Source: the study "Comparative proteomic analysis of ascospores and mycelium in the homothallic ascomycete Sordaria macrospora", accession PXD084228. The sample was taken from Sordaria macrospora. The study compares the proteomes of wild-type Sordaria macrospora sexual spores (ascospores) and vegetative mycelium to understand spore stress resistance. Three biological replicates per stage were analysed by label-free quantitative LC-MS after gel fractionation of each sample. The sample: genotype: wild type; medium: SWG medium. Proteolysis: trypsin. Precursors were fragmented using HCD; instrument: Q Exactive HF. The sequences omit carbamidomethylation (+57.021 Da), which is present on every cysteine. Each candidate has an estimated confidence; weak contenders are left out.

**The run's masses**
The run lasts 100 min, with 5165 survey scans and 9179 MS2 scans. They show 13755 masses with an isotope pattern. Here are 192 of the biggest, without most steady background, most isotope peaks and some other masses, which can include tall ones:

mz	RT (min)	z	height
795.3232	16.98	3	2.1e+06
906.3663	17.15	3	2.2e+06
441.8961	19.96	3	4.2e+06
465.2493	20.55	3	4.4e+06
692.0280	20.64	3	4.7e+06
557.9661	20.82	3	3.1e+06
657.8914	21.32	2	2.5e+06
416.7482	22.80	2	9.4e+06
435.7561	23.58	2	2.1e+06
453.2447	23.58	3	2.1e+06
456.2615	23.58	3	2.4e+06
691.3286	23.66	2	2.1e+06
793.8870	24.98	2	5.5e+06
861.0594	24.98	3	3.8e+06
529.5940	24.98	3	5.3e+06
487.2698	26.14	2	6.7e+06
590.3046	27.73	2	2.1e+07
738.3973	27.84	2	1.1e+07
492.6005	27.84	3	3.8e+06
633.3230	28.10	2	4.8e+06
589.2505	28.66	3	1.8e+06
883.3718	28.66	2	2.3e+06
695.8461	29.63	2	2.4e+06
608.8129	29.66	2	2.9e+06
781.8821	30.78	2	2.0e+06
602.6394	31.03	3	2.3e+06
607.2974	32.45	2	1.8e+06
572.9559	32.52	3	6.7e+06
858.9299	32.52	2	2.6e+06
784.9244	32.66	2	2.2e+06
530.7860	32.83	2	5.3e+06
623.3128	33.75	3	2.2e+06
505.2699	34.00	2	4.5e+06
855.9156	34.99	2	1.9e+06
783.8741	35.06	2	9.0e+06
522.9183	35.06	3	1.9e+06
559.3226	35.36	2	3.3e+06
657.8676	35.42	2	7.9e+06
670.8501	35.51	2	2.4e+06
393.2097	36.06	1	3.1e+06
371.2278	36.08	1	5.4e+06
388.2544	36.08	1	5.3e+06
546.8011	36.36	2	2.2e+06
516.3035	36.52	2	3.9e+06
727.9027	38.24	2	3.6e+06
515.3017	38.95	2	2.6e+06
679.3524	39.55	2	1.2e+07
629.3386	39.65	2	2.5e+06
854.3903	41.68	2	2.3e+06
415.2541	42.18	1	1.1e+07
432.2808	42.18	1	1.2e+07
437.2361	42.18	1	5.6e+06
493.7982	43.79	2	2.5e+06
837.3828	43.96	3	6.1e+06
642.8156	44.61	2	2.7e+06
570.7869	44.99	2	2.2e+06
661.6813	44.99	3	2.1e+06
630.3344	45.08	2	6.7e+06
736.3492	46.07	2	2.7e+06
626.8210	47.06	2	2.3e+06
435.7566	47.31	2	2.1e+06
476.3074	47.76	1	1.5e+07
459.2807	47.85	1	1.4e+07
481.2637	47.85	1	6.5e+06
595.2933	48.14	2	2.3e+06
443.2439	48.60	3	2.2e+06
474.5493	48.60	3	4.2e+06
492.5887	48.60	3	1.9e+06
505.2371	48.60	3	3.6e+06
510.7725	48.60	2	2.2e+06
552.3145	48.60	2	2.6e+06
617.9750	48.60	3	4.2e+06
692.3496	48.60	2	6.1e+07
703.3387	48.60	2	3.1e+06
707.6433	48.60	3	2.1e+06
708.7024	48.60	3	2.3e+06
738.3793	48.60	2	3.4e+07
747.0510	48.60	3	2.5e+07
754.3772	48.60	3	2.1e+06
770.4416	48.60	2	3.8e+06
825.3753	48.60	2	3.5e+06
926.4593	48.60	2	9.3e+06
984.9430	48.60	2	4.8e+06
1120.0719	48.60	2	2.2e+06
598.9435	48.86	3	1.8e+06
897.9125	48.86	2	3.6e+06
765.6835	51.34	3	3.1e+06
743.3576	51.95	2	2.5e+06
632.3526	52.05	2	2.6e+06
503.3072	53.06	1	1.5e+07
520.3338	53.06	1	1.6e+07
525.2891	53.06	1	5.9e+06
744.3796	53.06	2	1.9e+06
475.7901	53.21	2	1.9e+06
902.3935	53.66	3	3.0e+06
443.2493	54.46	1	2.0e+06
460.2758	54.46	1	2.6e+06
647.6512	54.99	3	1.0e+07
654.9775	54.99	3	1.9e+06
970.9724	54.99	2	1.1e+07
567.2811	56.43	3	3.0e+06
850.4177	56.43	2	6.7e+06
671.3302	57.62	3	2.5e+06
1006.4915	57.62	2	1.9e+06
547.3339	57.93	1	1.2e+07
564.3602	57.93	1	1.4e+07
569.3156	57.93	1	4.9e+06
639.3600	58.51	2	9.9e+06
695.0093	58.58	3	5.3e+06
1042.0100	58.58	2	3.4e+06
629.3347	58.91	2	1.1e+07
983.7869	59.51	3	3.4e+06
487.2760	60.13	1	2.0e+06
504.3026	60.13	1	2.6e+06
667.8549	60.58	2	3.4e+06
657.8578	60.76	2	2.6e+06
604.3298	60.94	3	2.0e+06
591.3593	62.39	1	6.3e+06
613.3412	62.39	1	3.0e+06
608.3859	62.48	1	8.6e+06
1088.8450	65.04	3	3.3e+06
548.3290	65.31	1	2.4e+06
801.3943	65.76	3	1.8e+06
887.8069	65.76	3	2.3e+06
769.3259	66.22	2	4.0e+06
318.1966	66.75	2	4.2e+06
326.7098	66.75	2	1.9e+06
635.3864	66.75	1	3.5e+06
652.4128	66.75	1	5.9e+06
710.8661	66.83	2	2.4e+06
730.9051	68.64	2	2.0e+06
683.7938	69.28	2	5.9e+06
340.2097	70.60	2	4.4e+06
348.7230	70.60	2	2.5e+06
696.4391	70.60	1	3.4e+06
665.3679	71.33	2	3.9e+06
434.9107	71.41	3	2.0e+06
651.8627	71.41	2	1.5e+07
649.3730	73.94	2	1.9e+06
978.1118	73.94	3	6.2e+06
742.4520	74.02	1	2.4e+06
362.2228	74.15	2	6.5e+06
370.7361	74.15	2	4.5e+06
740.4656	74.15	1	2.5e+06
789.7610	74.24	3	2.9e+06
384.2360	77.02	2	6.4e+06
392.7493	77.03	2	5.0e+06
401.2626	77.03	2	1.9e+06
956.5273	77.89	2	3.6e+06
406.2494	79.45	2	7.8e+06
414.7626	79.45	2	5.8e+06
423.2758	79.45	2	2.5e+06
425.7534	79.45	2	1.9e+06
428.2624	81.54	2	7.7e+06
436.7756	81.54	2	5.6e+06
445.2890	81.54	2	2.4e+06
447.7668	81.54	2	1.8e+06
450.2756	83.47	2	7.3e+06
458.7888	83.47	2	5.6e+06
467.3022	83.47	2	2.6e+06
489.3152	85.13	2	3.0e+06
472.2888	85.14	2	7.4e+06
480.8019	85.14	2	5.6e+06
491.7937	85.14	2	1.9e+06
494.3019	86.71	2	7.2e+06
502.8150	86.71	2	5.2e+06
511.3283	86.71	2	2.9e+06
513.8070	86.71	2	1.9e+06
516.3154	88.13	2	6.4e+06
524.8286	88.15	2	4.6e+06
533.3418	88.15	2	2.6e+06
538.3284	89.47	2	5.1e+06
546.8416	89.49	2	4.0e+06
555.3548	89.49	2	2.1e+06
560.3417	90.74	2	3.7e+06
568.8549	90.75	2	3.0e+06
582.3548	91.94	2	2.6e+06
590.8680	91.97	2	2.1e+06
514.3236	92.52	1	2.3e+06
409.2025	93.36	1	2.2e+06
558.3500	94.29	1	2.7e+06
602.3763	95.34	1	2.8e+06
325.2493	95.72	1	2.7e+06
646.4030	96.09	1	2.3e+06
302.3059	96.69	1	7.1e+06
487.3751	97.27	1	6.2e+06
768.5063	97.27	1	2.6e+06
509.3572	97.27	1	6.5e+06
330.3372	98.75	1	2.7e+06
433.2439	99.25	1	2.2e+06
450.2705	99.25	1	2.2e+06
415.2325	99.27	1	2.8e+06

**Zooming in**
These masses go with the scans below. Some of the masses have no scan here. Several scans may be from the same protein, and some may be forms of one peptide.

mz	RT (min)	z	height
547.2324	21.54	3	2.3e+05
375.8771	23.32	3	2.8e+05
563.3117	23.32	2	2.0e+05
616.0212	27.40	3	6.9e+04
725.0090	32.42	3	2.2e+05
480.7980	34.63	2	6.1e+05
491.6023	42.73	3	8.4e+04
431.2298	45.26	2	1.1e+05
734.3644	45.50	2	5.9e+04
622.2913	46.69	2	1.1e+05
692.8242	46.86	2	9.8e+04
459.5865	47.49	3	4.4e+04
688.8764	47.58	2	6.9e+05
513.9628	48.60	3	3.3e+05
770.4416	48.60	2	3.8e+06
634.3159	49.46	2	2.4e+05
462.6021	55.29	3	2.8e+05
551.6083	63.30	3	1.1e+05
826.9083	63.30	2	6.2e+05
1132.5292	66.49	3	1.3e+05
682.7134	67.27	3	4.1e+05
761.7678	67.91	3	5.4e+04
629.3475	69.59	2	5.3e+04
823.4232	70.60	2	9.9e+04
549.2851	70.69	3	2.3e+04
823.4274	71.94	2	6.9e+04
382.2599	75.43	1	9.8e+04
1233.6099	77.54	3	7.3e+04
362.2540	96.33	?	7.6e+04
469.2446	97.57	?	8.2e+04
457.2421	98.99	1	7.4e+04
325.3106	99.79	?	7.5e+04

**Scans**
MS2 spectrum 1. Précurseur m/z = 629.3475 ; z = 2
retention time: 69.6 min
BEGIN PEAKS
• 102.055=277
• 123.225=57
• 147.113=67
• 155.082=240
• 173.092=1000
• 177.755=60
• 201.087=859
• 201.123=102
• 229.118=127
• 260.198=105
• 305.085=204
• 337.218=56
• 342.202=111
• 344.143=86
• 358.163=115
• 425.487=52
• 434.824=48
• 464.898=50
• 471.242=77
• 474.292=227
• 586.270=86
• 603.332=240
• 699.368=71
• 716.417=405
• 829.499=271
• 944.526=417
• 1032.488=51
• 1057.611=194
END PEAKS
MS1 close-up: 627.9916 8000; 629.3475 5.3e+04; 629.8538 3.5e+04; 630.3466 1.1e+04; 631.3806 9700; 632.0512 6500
Fragment matches: a2 173.092; b2 201.087; y8 944.526; y6 716.417; Imm-E 102.055; y7 829.499; y5 603.332; y4 474.292; y9 1057.611; int. LD 229.118; int. LDL 342.202; y2 260.198; int. LD-CO 201.123; int. EDV 344.143; int. ELDL 471.242; y1 147.113
Likeliest peptide: AELDLLEDVIK
Est. probability: 90%
From: Pentafunctional AROM polypeptide (SMACR_02366, A0A8S8ZL03)

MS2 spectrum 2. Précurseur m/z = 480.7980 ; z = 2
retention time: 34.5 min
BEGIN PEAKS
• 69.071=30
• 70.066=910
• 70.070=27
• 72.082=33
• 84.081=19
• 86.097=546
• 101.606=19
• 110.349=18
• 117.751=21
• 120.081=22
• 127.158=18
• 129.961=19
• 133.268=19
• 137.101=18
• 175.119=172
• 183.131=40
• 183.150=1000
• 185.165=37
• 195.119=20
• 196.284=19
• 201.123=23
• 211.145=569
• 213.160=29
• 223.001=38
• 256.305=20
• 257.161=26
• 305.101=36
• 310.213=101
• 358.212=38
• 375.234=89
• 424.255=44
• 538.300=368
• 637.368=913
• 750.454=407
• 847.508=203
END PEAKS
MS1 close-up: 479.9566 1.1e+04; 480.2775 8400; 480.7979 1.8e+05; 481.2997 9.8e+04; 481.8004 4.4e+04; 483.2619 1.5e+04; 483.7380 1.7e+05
Fragment matches: a2 183.150; y5 637.368; Imm-P 70.066; b2 211.145; Imm-L/I 86.097; y6 750.454; y4 538.300; y7 847.508; y1 175.119; int. PIV 310.213; y3 375.234; y7 2+ 424.255; y3-NH3 358.212; int. IV-CO 185.165; Imm-V 72.082; int. IV 213.160; y2-NH3 257.161; int. TV 201.123
Likeliest peptide: IPIVYTVR
Est. probability: 99%
From: Pentafunctional AROM polypeptide (SMACR_02366, A0A8S8ZL03)

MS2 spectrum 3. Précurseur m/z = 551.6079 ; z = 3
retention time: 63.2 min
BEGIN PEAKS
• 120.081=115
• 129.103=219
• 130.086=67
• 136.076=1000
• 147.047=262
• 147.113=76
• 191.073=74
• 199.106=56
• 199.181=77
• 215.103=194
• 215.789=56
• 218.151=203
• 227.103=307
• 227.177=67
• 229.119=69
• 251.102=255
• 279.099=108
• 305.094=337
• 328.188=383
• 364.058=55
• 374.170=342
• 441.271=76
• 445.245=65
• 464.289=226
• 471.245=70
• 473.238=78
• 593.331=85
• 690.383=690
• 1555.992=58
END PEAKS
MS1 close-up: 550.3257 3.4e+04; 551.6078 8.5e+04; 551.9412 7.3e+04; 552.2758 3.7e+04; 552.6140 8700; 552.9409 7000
Fragment matches: Imm-Y 136.076; y6 690.383; b3 328.188; int. PEF 374.170; int. PE 227.103; int. DY-CO 251.102; y4 464.289; y1-H2O 129.103; y2 218.151; b2 215.103; Imm-F 120.081; int. DY 279.099; y5 593.331; int. PEFV 473.238; int. LL-CO 199.181; y1 147.113; b4 441.271; int. DLLE 471.245; int. DL 229.119; y1-NH3 130.086; int. LL 227.177
Likeliest peptide: VDLLEDYDPEFVAK
Est. probability: 99%
From: Pentafunctional AROM polypeptide (SMACR_02366, A0A8S8ZL03)

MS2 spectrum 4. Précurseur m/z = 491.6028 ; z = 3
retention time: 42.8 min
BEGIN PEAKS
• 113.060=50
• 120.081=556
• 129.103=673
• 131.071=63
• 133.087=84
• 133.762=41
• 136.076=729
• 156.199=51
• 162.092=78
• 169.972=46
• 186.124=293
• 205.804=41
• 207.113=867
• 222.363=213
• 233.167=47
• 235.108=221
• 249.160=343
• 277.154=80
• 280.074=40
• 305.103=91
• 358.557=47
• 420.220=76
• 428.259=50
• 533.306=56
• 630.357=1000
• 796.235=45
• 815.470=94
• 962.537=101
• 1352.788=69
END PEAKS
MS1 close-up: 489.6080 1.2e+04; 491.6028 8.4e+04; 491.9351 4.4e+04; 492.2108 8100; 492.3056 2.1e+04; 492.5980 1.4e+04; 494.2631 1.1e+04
Fragment matches: y6 630.357; a2 207.113; Imm-Y 136.076; Imm-F 120.081; int. YL-CO 249.160; int. GK 186.124; b2 235.108; y9 962.537; y8 815.470; int. YL 277.154; y4 420.220; y5 533.306
Likeliest peptide: SFYLFGKPISASR
Est. probability: 99%
From: Pentafunctional AROM polypeptide (SMACR_02366, A0A8S8ZL03)

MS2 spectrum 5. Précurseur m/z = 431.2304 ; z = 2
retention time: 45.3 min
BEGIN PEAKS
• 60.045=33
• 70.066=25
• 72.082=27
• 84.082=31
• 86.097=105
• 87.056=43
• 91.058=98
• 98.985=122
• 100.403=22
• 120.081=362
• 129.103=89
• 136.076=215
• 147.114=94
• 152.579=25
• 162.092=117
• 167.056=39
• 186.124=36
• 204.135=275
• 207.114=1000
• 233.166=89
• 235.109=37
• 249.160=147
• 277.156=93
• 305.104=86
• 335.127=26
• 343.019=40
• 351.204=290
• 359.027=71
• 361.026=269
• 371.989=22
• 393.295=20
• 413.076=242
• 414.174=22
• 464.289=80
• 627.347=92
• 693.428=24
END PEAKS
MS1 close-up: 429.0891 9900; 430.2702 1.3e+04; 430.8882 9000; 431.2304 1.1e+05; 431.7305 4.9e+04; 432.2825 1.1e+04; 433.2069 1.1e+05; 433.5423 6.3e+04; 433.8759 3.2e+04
Compared with scan 4, this peptide measures about 611.34 Da lighter. Shared peaks include scan 4's b2. Shifted by that mass: scan 4's y8 to 204.135 (y2 here), y9 to 351.204 (y3 here).
Fragment matches: a2 207.114; Imm-F 120.081; y3 351.204; y2 204.135; Imm-Y 136.076; int. YL-CO 249.160; Imm-L/I 86.097; y1 147.114; int. YL 277.156; y5 627.347; y1-H2O 129.103; y4 464.289; b2 235.109; y2-H2O 186.124; a1 60.045; Imm-K-NH3 84.082
Likeliest peptide: SFYLFGK
Est. probability: 99%
From: Pentafunctional AROM polypeptide (SMACR_02366, A0A8S8ZL03)

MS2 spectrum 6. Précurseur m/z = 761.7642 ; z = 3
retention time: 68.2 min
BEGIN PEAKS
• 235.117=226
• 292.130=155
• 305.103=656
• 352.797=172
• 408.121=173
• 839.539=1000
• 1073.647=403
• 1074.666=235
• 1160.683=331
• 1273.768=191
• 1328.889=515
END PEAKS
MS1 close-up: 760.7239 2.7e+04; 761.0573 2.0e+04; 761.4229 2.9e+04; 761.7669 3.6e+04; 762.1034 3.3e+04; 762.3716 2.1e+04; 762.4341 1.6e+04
Fragment matches: y7 839.539; y9 1073.647; y10 1160.683; int. PH 235.117; y11 1273.768; int. SFG 292.130
Likeliest peptide: VAM[Oxidation]SFGVLSTISPHPVLILER at M+1
Est. probability: 60%
From: Pentafunctional AROM polypeptide (SMACR_02366, A0A8S8ZL03), if the peptide is right

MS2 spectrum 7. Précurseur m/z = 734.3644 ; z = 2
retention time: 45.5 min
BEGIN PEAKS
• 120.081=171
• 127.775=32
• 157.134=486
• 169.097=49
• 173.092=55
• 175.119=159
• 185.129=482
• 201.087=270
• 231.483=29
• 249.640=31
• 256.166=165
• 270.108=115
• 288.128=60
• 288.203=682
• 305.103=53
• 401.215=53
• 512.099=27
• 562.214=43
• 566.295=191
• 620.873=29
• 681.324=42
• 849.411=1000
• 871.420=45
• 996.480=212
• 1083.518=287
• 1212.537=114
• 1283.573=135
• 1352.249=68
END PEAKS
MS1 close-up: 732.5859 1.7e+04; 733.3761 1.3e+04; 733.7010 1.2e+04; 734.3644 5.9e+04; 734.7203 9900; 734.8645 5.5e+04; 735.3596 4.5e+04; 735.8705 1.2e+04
Fragment matches: y7 849.411; y2 288.203; a2 157.134; b2 185.129; y9 1083.518; int. AE 201.087; y8 996.480; y4 566.295; Imm-F 120.081; b3 256.166; y1 175.119; int. AE-CO 173.092; int. PA 169.097; int. PADYD 562.214; y5 681.324
Likeliest peptide: ALAESFPADYDIR
Est. probability: 99%
From: Pentafunctional AROM polypeptide (SMACR_02366, A0A8S8ZL03)

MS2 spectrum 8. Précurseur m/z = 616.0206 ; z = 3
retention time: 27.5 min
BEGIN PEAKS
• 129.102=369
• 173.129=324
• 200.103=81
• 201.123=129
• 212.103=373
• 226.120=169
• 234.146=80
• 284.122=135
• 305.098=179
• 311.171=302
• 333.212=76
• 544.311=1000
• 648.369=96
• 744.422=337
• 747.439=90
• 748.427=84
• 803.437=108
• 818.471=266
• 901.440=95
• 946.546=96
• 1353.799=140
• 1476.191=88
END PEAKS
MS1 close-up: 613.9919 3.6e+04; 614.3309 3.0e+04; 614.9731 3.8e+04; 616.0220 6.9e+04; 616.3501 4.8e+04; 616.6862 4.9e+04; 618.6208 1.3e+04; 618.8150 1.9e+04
Fragment matches: y5 544.311; int. PN 212.103; b2 2+ 129.102; y7 744.422; int. SL-CO 173.129; int. VPN 311.171; int. PQ 226.120; int. SL 201.123; b7 803.437; b14-H2O 2+ 748.427; y2 234.146; y3 333.212
Likeliest peptide: KKPQSSFVSLTVPNVSK
Est. probability: 90%
From: Pentafunctional AROM polypeptide (SMACR_02366, A0A8S8ZL03)

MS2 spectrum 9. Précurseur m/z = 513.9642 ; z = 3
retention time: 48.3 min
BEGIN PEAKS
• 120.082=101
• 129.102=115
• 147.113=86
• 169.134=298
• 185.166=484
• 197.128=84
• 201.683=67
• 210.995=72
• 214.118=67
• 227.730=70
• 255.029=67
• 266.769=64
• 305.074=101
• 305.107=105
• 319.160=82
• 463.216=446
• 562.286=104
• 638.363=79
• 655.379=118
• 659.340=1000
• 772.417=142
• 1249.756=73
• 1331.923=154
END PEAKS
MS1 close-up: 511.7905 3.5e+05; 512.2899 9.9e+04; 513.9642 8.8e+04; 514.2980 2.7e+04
Fragment matches: y7 659.340; a2 185.166; y5 463.216; int. PV-CO 169.134; y8 772.417; b7 655.379; y1-H2O 129.102; y6 562.286; y1 147.113; int. PV 197.128; y3 319.160; int. VN 214.118
Likeliest peptide: VIGAVNTIIPVGSGDK
Est. probability: 90%
From: Pentafunctional AROM polypeptide (SMACR_02366, A0A8S8ZL03)

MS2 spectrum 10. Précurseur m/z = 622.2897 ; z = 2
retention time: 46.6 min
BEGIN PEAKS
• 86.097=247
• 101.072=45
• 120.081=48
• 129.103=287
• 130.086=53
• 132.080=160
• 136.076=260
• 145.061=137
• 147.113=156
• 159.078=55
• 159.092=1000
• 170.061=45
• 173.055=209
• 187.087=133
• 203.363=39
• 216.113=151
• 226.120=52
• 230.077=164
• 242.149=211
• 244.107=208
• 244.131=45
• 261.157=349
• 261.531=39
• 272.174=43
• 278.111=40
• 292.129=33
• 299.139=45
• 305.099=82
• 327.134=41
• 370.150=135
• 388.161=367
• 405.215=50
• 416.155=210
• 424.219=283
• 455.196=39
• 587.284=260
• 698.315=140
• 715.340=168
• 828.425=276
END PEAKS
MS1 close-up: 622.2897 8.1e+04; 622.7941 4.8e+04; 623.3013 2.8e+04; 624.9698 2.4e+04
Fragment matches: Imm-W 159.092; a4 388.161; y2 261.157; y1-H2O 129.103; y3 424.219; y6 828.425; y4 587.284; Imm-Y 136.076; Imm-L/I 86.097; int. IQ 242.149; b4 416.155; b2 173.055; int. GW 244.107; y5 715.340; b3 230.077; y1 147.113; int. GW-CO 216.113; y5-NH3 698.315; a2 145.061; y1-NH3 130.086; int. IQY 405.215; Imm-Q 101.072; y2-NH3 244.131; int. YY-CO 299.139; int. YY 327.134; int. YN 278.111; int. QYY 455.196; int. QY 292.129
Likeliest peptide: N[Deamidated]GGWIQYYNK
Est. probability: 98%
From: Pentafunctional AROM polypeptide (SMACR_02366, A0A8S8ZL03)

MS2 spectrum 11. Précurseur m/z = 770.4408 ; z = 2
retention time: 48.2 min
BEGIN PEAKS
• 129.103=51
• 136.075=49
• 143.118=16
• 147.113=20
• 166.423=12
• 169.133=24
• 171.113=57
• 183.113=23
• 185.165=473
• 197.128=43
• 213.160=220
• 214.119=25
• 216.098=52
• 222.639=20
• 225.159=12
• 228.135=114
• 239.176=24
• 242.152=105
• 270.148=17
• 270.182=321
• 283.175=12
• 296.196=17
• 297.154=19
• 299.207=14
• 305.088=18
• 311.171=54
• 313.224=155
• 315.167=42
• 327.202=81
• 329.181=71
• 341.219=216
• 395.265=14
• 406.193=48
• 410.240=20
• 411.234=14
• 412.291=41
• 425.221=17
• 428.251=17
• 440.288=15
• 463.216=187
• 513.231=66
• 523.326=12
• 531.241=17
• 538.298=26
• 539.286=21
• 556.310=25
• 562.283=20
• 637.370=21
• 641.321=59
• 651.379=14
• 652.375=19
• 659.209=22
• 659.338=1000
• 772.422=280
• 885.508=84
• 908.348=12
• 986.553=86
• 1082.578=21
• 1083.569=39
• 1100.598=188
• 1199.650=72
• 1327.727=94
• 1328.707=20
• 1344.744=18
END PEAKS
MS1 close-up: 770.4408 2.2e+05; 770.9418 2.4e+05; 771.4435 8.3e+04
Same neutral mass as scan 9, in a different charge state and at about the same time. The peaks in common include scan 9's y1, y5, y6, y7 and y8.
Fragment matches: y7 659.338; a2 185.165; b3 270.182; y8 772.422; b2 213.160; b4 341.219; y11 1100.598; y5 463.216; a4 313.224; int. GAV 228.135; int. IGA 242.152; y14 1327.727; y10 986.553; y9 885.508; int. NTI 329.181; int. PVGSGD 513.231; y7-H2O 641.321; int. IG 171.113; int. NTI-H2O 311.171; int. NT 216.098; y1-H2O 129.103; y4 406.193; int. PV 197.128; int. VNT 315.167; a5 412.291; y11-NH3 1083.569; int. VN 214.119; int. PV-CO 169.133; b7-H2O 637.370; y11-H2O 1082.578; y6 562.283; y1 147.113; int. VNT-H2O 297.154; int. VNTI 428.251; int. IG-CO 143.118; b5 440.288
Likeliest peptide: VIGAVNTIIPVGSGDK
Est. probability: 99%
From: Pentafunctional AROM polypeptide (SMACR_02366, A0A8S8ZL03)

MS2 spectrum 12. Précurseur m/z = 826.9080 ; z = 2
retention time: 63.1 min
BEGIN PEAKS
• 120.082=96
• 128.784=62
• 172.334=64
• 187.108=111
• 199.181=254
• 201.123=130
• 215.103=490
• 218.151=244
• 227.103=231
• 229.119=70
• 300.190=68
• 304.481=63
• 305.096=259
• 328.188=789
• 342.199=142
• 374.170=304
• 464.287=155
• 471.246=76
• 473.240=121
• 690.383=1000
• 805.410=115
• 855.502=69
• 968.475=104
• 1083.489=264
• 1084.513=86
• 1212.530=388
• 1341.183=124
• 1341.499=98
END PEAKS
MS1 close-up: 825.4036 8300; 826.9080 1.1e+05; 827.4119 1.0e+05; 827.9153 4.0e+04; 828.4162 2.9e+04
The same neutral mass as scan 3, at another charge and at about the same time. Shared peaks include scan 3's b2, b3, y2, y4 and y6.
Fragment matches: y6 690.383; b3 328.188; b2 215.103; y10 1212.530; int. PEF 374.170; y9 1083.489; y2 218.151; int. PE 227.103; y4 464.287; y2-NH3 201.123; int. PEFV 473.240; y7 805.410; a2 187.108; y8 968.475; Imm-F 120.082; int. DLLE 471.246; int. DL 229.119; a3 300.190
Likeliest peptide: VDLLEDYDPEFVAK
Est. probability: 99%
From: Pentafunctional AROM polypeptide (SMACR_02366, A0A8S8ZL03)

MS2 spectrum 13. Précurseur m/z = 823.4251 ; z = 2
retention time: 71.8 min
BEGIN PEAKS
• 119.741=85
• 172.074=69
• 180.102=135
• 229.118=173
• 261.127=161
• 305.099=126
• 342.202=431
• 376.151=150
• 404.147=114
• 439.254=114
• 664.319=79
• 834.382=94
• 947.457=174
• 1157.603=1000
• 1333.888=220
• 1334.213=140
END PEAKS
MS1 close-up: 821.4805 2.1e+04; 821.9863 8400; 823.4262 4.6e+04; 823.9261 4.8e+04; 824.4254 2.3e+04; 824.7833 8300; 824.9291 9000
Fragment matches: y11 1157.603; b3 342.202; b2 229.118; int. IM[Oxidation] 261.127; int. DIM[Oxidation] 376.151; int. PLLD 439.254; y8 834.382
Likeliest peptide: LDIM[Oxidation]PLLDEVSDAAK
Est. probability: 90%
From: Pentafunctional AROM polypeptide (SMACR_02366, A0A8S8ZL03)

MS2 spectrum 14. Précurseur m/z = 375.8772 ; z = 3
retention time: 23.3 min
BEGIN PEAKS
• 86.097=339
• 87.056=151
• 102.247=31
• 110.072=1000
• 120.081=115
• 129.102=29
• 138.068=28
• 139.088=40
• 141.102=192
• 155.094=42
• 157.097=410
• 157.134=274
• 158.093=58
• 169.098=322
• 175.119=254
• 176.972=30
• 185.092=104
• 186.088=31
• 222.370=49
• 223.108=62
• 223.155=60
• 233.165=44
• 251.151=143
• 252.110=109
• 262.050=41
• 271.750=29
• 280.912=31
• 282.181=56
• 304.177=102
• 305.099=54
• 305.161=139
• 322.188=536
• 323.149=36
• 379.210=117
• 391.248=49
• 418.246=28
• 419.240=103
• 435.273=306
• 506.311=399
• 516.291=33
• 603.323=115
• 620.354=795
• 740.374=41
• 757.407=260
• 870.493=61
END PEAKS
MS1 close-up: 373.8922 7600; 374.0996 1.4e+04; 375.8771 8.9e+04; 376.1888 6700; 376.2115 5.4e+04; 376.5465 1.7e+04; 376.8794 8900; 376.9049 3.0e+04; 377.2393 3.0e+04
Fragment matches: Imm-H 110.072; y5 620.354; y2 322.188; a2 157.097; y4 506.311; Imm-L/I 86.097; int. PA 169.098; y3 435.273; y6 757.407; y1 175.119; int. PA-CO 141.102; Imm-N 87.056; int. LH 251.151; y2-NH3 305.161; y6 2+ 379.210; y5-NH3 603.323; Imm-F 120.081; int. HN 252.110; b2 185.092; int. PALH 419.240; y2-H2O 304.177; y7 870.493; int. LH-CO 223.155; y1-NH3 158.093; int. PAL 282.181; y6-NH3 740.374; int. HNA 323.149; int. NA 186.088; y3-NH3 418.246
Likeliest peptide: SPALHNALFR
Est. probability: 99%
From: Pentafunctional AROM polypeptide (SMACR_02366, A0A8S8ZL03)

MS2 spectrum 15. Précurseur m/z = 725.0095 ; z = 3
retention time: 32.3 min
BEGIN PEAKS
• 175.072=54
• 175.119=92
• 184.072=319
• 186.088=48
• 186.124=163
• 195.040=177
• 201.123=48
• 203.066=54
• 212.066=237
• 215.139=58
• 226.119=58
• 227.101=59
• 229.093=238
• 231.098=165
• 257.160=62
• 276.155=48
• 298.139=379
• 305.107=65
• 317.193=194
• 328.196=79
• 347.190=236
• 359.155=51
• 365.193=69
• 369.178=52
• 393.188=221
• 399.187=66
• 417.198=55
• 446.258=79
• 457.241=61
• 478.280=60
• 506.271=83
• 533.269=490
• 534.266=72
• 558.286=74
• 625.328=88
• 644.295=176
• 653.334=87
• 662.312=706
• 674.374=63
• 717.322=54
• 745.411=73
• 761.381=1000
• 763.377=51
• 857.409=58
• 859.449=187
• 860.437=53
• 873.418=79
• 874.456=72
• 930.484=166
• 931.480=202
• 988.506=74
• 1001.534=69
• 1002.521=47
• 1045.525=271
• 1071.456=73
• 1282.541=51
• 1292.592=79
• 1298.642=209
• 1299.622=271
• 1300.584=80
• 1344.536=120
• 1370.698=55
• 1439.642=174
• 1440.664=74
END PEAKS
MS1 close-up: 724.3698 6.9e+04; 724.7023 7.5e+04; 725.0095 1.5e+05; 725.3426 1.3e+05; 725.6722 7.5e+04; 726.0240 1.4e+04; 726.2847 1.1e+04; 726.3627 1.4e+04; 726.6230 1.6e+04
Fragment matches: y7 761.381; y6 662.312; y5 533.269; y11 1045.525; b2 229.093; b2-NH3 212.066; int. PTGH 393.188; y9 931.480; y3 317.193; y6-H2O 644.295; y14 1439.642; y1 175.119; int. PTGHI 506.271; y13 1292.592; y10 988.506; y8 874.456; y9-H2O 2+ 457.241; b7-NH3 717.322; b13-NH3 1282.541; int. SEAA 359.155
Likeliest peptide: NNPTGHIFSCGGGIVESEAAR
Est. probability: 99%
From: Pentafunctional AROM polypeptide (SMACR_02366, A0A8S8ZL03)

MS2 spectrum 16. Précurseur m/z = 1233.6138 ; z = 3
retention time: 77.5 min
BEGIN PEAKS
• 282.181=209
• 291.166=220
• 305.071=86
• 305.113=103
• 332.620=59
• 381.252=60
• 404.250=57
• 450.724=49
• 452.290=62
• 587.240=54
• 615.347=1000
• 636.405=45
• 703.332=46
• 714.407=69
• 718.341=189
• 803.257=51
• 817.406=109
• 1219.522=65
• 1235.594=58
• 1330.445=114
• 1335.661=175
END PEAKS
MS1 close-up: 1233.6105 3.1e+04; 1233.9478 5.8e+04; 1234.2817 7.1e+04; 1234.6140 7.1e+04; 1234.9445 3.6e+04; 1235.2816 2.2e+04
Fragment matches: y6 615.347; y3 291.166; int. PLA 282.181; b6 718.341; y13 1335.661; b7 817.406; int. PLAVA 452.290; int. PLAV 381.252; y4 404.250; b5-H2O 587.240
Likeliest peptide: NPETYIVESDASSATYPLAVAAITGTTCTVPNIGSK
Est. probability: 60%
From: Pentafunctional AROM polypeptide (SMACR_02366, A0A8S8ZL03), if the peptide is right

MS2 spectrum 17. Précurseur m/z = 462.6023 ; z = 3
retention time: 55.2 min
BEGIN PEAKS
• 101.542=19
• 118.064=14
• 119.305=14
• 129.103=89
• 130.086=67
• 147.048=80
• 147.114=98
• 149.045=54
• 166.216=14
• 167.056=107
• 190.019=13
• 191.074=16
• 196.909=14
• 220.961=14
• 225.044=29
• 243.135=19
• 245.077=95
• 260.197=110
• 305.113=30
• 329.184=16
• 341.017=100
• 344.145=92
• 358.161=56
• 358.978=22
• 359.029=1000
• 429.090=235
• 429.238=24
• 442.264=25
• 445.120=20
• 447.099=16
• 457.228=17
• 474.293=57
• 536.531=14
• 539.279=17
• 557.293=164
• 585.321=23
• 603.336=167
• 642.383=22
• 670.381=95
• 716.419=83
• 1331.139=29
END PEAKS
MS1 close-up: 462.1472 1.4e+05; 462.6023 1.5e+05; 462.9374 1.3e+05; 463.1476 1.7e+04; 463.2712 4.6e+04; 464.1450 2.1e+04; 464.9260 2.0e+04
Relative to scan 1, this peptide measures about 128.10 Da heavier. The peaks in common include scan 1's y1, y2, y4, y5 and y6. Moved by the same mass: scan 1's b2 to 329.184 (b3 here).
Fragment matches: y5 603.336; b5 557.293; y2 260.197; y1 147.114; b6 670.381; int. EDV 344.145; y1-H2O 129.103; y6 716.419; y1-NH3 130.086; y4 474.293; int. ELD 358.161; b4 442.264; y5-H2O 585.321; a6 642.383; int. LEDV 457.228; b5-H2O 539.279; b3 329.184
Likeliest peptide: KAELDLLEDVIK
Est. probability: 99%
From: Pentafunctional AROM polypeptide (SMACR_02366, A0A8S8ZL03)

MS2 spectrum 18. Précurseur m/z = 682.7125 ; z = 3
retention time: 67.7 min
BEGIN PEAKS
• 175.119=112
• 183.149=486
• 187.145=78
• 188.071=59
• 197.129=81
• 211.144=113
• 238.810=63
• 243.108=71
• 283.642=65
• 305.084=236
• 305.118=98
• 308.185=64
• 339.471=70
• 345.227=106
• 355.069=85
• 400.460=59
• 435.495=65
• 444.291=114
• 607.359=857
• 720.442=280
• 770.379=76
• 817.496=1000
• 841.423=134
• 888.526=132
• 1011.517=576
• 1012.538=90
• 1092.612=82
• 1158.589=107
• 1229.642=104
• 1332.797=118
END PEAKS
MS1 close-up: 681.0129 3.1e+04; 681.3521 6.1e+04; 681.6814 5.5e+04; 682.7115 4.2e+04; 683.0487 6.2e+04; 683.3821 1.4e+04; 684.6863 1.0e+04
Fragment matches: y7 817.496; y5 607.359; b10 1011.517; int. PI-CO 183.149; y6 720.442; b8 841.423; y8 888.526; y4 444.291; int. PI 211.144; y1 175.119; b11 1158.589; y3 345.227; b12 1229.642; y10 1092.612
Likeliest peptide: AAVYALHDLGFAPIYVVAR
Est. probability: 99%
From: Pentafunctional AROM polypeptide (SMACR_02366, A0A8S8ZL03)

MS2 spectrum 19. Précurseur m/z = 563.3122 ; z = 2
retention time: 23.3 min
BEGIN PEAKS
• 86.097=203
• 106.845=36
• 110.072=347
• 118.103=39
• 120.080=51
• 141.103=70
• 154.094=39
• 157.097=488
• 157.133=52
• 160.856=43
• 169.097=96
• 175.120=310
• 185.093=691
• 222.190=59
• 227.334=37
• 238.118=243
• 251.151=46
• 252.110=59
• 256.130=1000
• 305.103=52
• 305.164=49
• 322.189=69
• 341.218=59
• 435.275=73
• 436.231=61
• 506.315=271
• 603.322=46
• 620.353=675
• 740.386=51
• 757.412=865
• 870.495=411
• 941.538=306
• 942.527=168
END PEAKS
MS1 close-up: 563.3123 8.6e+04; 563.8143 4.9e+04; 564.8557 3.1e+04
Same neutral mass as scan 14, at another charge and at about the same time. The peaks in common include that scan's b2, y1, y2, y3, y4, y5, y6 and y7.
Fragment matches: b3 256.130; y6 757.412; b2 185.093; y5 620.353; a2 157.097; y7 870.495; Imm-H 110.072; y1 175.120; y8 941.538; y4 506.315; b3-H2O 238.118; Imm-L/I 86.097; int. PA 169.097; y3 435.275; int. PA-CO 141.103; y2 322.189; int. ALHN 436.231; int. HN 252.110; y6-NH3 740.386; Imm-F 120.080; y2-NH3 305.164; y5-NH3 603.322; int. LH 251.151
Likeliest peptide: SPALHNALFR
Est. probability: 99%
From: Pentafunctional AROM polypeptide (SMACR_02366, A0A8S8ZL03)

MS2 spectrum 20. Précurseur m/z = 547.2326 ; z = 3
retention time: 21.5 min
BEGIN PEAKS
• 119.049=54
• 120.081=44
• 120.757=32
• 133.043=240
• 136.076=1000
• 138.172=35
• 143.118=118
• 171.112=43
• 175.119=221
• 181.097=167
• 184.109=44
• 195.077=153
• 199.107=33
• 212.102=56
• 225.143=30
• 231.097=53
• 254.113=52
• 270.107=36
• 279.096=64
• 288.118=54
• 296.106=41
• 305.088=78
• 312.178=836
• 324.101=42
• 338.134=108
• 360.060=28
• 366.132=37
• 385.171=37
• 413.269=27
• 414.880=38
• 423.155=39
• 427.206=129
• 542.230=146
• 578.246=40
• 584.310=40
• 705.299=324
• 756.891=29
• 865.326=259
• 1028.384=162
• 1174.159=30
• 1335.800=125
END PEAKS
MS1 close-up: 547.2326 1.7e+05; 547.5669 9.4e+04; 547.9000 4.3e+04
Fragment matches: Imm-Y 136.076; y2 312.178; y5 705.299; y6 865.326; Imm-C(cam) 133.043; y1 175.119; int. PT-H2O 181.097; y7 1028.384; b2-NH3 195.077; y4 542.230; y3 427.206; int. GI-CO 143.118; int. YD 279.096; b2 212.102; int. TEG 288.118; int. TE 231.097; a2 184.109; int. GI 171.112; int. YC 324.101; int. YC-CO 296.106; int. PTEG 385.171; int. TEG-H2O 270.107; int. PT 199.107
Likeliest peptide: NPTEGIYCYDDHR
Est. probability: 99%
From: Pentafunctional AROM polypeptide (SMACR_02366, A0A8S8ZL03)

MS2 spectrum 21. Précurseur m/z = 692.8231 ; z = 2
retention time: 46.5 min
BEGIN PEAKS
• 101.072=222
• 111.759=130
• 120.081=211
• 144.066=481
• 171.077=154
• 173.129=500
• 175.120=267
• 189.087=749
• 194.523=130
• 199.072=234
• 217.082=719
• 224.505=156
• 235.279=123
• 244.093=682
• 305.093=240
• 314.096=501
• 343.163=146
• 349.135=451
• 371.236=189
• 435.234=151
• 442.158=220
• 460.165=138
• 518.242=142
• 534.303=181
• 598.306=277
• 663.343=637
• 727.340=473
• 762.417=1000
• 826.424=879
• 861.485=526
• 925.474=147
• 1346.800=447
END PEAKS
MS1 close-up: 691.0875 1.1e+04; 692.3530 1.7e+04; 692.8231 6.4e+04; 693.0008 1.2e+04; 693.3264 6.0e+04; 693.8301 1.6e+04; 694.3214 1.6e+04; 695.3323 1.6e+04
Fragment matches: y6-CH4SO 762.417; y6 826.424; a2 189.087; b2 217.082; int. DQ 244.093; y5-CH4SO 663.343; y7-CH4SO 861.485; b3-H2O 314.096; y5 727.340; y4 598.306; y1 175.120; b2-H2O 199.072; Imm-Q 101.072; b4-H2O 442.158; y4-CH4SO 534.303; y3 435.234; y7 925.474; int. DQV 343.163; b4 460.165
Likeliest peptide: DTDQVVEYLM[Oxidation]R
Est. probability: 99%
From: Pentafunctional AROM polypeptide (SMACR_02366, A0A8S8ZL03)

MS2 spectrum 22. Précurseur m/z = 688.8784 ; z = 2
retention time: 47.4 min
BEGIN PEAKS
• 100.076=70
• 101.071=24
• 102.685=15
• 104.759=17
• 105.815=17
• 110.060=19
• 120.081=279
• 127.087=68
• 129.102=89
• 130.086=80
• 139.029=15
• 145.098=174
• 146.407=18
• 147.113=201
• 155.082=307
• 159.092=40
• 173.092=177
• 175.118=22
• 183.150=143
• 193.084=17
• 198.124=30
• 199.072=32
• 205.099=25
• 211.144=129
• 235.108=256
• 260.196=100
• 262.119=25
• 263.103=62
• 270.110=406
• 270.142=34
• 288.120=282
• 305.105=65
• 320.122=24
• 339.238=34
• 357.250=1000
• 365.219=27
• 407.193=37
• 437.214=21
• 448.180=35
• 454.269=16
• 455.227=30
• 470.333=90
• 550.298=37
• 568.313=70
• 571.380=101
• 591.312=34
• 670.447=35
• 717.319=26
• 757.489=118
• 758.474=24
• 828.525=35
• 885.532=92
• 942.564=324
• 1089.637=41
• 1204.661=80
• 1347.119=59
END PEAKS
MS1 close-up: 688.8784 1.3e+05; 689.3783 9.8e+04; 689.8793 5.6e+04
Fragment matches: y3 357.250; b3-H2O 270.110; y10 942.564; b2-H2O 155.082; b3 288.120; Imm-F 120.081; int. DF-CO 235.108; y1 147.113; b2 173.092; a2 145.098; int. IP-CO 183.150; int. IP 211.144; y7 757.489; y5 571.380; y2 260.196; y9 885.532; y4 470.333; y1-H2O 129.102; y1-NH3 130.086; y12 1204.661; int. DF 263.103; y11 1089.637; y8 828.525; y6 670.447; y3-H2O 339.238; int. FGG 262.119; int. FG 205.099; int. DFG 320.122
Likeliest peptide: ATDFGGASVTIPLK
Est. probability: 99%
From: Pentafunctional AROM polypeptide (SMACR_02366, A0A8S8ZL03)

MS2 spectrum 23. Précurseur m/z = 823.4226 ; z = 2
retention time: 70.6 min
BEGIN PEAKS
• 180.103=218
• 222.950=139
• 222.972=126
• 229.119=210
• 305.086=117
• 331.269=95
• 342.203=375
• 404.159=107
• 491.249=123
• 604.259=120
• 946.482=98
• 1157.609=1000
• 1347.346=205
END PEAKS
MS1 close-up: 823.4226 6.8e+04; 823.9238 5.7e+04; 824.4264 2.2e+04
Same precursor as scan 13. The peaks in common include scan 13's b2, b3 and y11.
Fragment matches: y11 1157.609; b3 342.203; b2 229.119; y5 491.249
Likeliest peptide: LDIM[Oxidation]PLLDEVSDAAK
Est. probability: 90%
From: Pentafunctional AROM polypeptide (SMACR_02366, A0A8S8ZL03)

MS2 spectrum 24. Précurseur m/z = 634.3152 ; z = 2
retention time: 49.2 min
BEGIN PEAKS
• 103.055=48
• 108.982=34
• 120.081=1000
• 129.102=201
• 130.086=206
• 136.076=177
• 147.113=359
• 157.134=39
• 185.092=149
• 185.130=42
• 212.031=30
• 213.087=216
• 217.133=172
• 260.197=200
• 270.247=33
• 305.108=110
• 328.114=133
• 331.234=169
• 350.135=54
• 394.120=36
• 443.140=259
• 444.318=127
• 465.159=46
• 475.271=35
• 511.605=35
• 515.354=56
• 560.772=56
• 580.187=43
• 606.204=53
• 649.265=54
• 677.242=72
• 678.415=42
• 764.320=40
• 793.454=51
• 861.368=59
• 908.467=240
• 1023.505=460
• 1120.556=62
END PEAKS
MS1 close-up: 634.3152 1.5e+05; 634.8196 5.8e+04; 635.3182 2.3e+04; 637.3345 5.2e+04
Fragment matches: Imm-F 120.081; y9 1023.505; y1 147.113; int. PDDD 443.140; y8 908.467; int. PD 213.087; y1-NH3 130.086; y1-H2O 129.102; y2 260.197; Imm-Y 136.076; a2 217.133; y3 331.234; int. PD-CO 185.092; int. PDD 328.114; y4 444.318; int. PDDDYA 677.242; y10 1120.556; y10 2+ 560.772; y5 515.354; int. DYA 350.135; int. PDDDY 606.204; y7 793.454; int. DDYA 465.159; int. AL 185.130; y6 678.415; int. AL-CO 157.134
Likeliest peptide: FPDDDYALALK
Est. probability: 99%
From: Pentafunctional AROM polypeptide (SMACR_02366, A0A8S8ZL03)

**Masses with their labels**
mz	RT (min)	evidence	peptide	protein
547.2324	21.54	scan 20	NPTEGIYCYDDHR	Pentafunctional AROM polypeptide (A0A8S8ZL03)
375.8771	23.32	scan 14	SPALHNALFR	Pentafunctional AROM polypeptide (A0A8S8ZL03)
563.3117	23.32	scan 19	SPALHNALFR	Pentafunctional AROM polypeptide (A0A8S8ZL03)
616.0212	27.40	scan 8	KKPQSSFVSLTVPNVSK	Pentafunctional AROM polypeptide (A0A8S8ZL03)
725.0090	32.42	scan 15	NNPTGHIFSCGGGIVESEAAR	Pentafunctional AROM polypeptide (A0A8S8ZL03)
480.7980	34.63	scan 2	IPIVYTVR	Pentafunctional AROM polypeptide (A0A8S8ZL03)
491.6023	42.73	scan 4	SFYLFGKPISASR	Pentafunctional AROM polypeptide (A0A8S8ZL03)
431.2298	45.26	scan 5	SFYLFGK	Pentafunctional AROM polypeptide (A0A8S8ZL03)
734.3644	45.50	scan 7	ALAESFPADYDIR	Pentafunctional AROM polypeptide (A0A8S8ZL03)
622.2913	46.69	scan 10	N[Deamidated]GGWIQYYNK	Pentafunctional AROM polypeptide (A0A8S8ZL03)
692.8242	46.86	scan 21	DTDQVVEYLM[Oxidation]R	Pentafunctional AROM polypeptide (A0A8S8ZL03)
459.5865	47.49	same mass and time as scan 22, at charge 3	ATDFGGASVTIPLK	Pentafunctional AROM polypeptide (A0A8S8ZL03)
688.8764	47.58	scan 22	ATDFGGASVTIPLK	Pentafunctional AROM polypeptide (A0A8S8ZL03)
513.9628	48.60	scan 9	VIGAVNTIIPVGSGDK	Pentafunctional AROM polypeptide (A0A8S8ZL03)
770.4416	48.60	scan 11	VIGAVNTIIPVGSGDK	Pentafunctional AROM polypeptide (A0A8S8ZL03)
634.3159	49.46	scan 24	FPDDDYALALK	Pentafunctional AROM polypeptide (A0A8S8ZL03)
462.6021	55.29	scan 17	KAELDLLEDVIK	Pentafunctional AROM polypeptide (A0A8S8ZL03)
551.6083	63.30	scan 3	VDLLEDYDPEFVAK	Pentafunctional AROM polypeptide (A0A8S8ZL03)
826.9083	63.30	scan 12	VDLLEDYDPEFVAK	Pentafunctional AROM polypeptide (A0A8S8ZL03)
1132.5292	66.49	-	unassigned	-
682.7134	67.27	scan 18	AAVYALHDLGFAPIYVVAR	Pentafunctional AROM polypeptide (A0A8S8ZL03)
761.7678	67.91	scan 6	VAM[Oxidation]SFGVLSTISPHPVLILER at M+1 (uncertain)	Pentafunctional AROM polypeptide (A0A8S8ZL03), if the peptide is right
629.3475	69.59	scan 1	AELDLLEDVIK	Pentafunctional AROM polypeptide (A0A8S8ZL03)
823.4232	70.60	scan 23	LDIM[Oxidation]PLLDEVSDAAK	Pentafunctional AROM polypeptide (A0A8S8ZL03)
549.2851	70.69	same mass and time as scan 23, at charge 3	LDIM[Oxidation]PLLDEVSDAAK	Pentafunctional AROM polypeptide (A0A8S8ZL03)
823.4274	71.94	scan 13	LDIM[Oxidation]PLLDEVSDAAK	Pentafunctional AROM polypeptide (A0A8S8ZL03)
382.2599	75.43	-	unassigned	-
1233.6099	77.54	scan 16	NPETYIVESDASSATYPLAVAAITGTTCTVPNIGSK (uncertain)	Pentafunctional AROM polypeptide (A0A8S8ZL03), if the peptide is right
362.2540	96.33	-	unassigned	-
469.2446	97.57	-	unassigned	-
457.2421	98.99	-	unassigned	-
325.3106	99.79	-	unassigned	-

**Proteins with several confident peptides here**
- Scans 1, 2, 3, 4, 5, 7, 8, 9, 10, 11, 12, 13, 14, 15, 17, 18, 19, 20, 21, 22, 23 and 24: 18 peptides of Pentafunctional AROM polypeptide (SMACR_02366, A0A8S8ZL03). These scans cover residues 781-793, 915-947, 966-976, 1043-1059, 1078-1091, 1102-1109, 1117-1127, 1178-1187, 1280-1302, 1327-1371, 1415-1433 and 1440-1452 of its 1563 residues. Scans 6 and 16 may belong here too.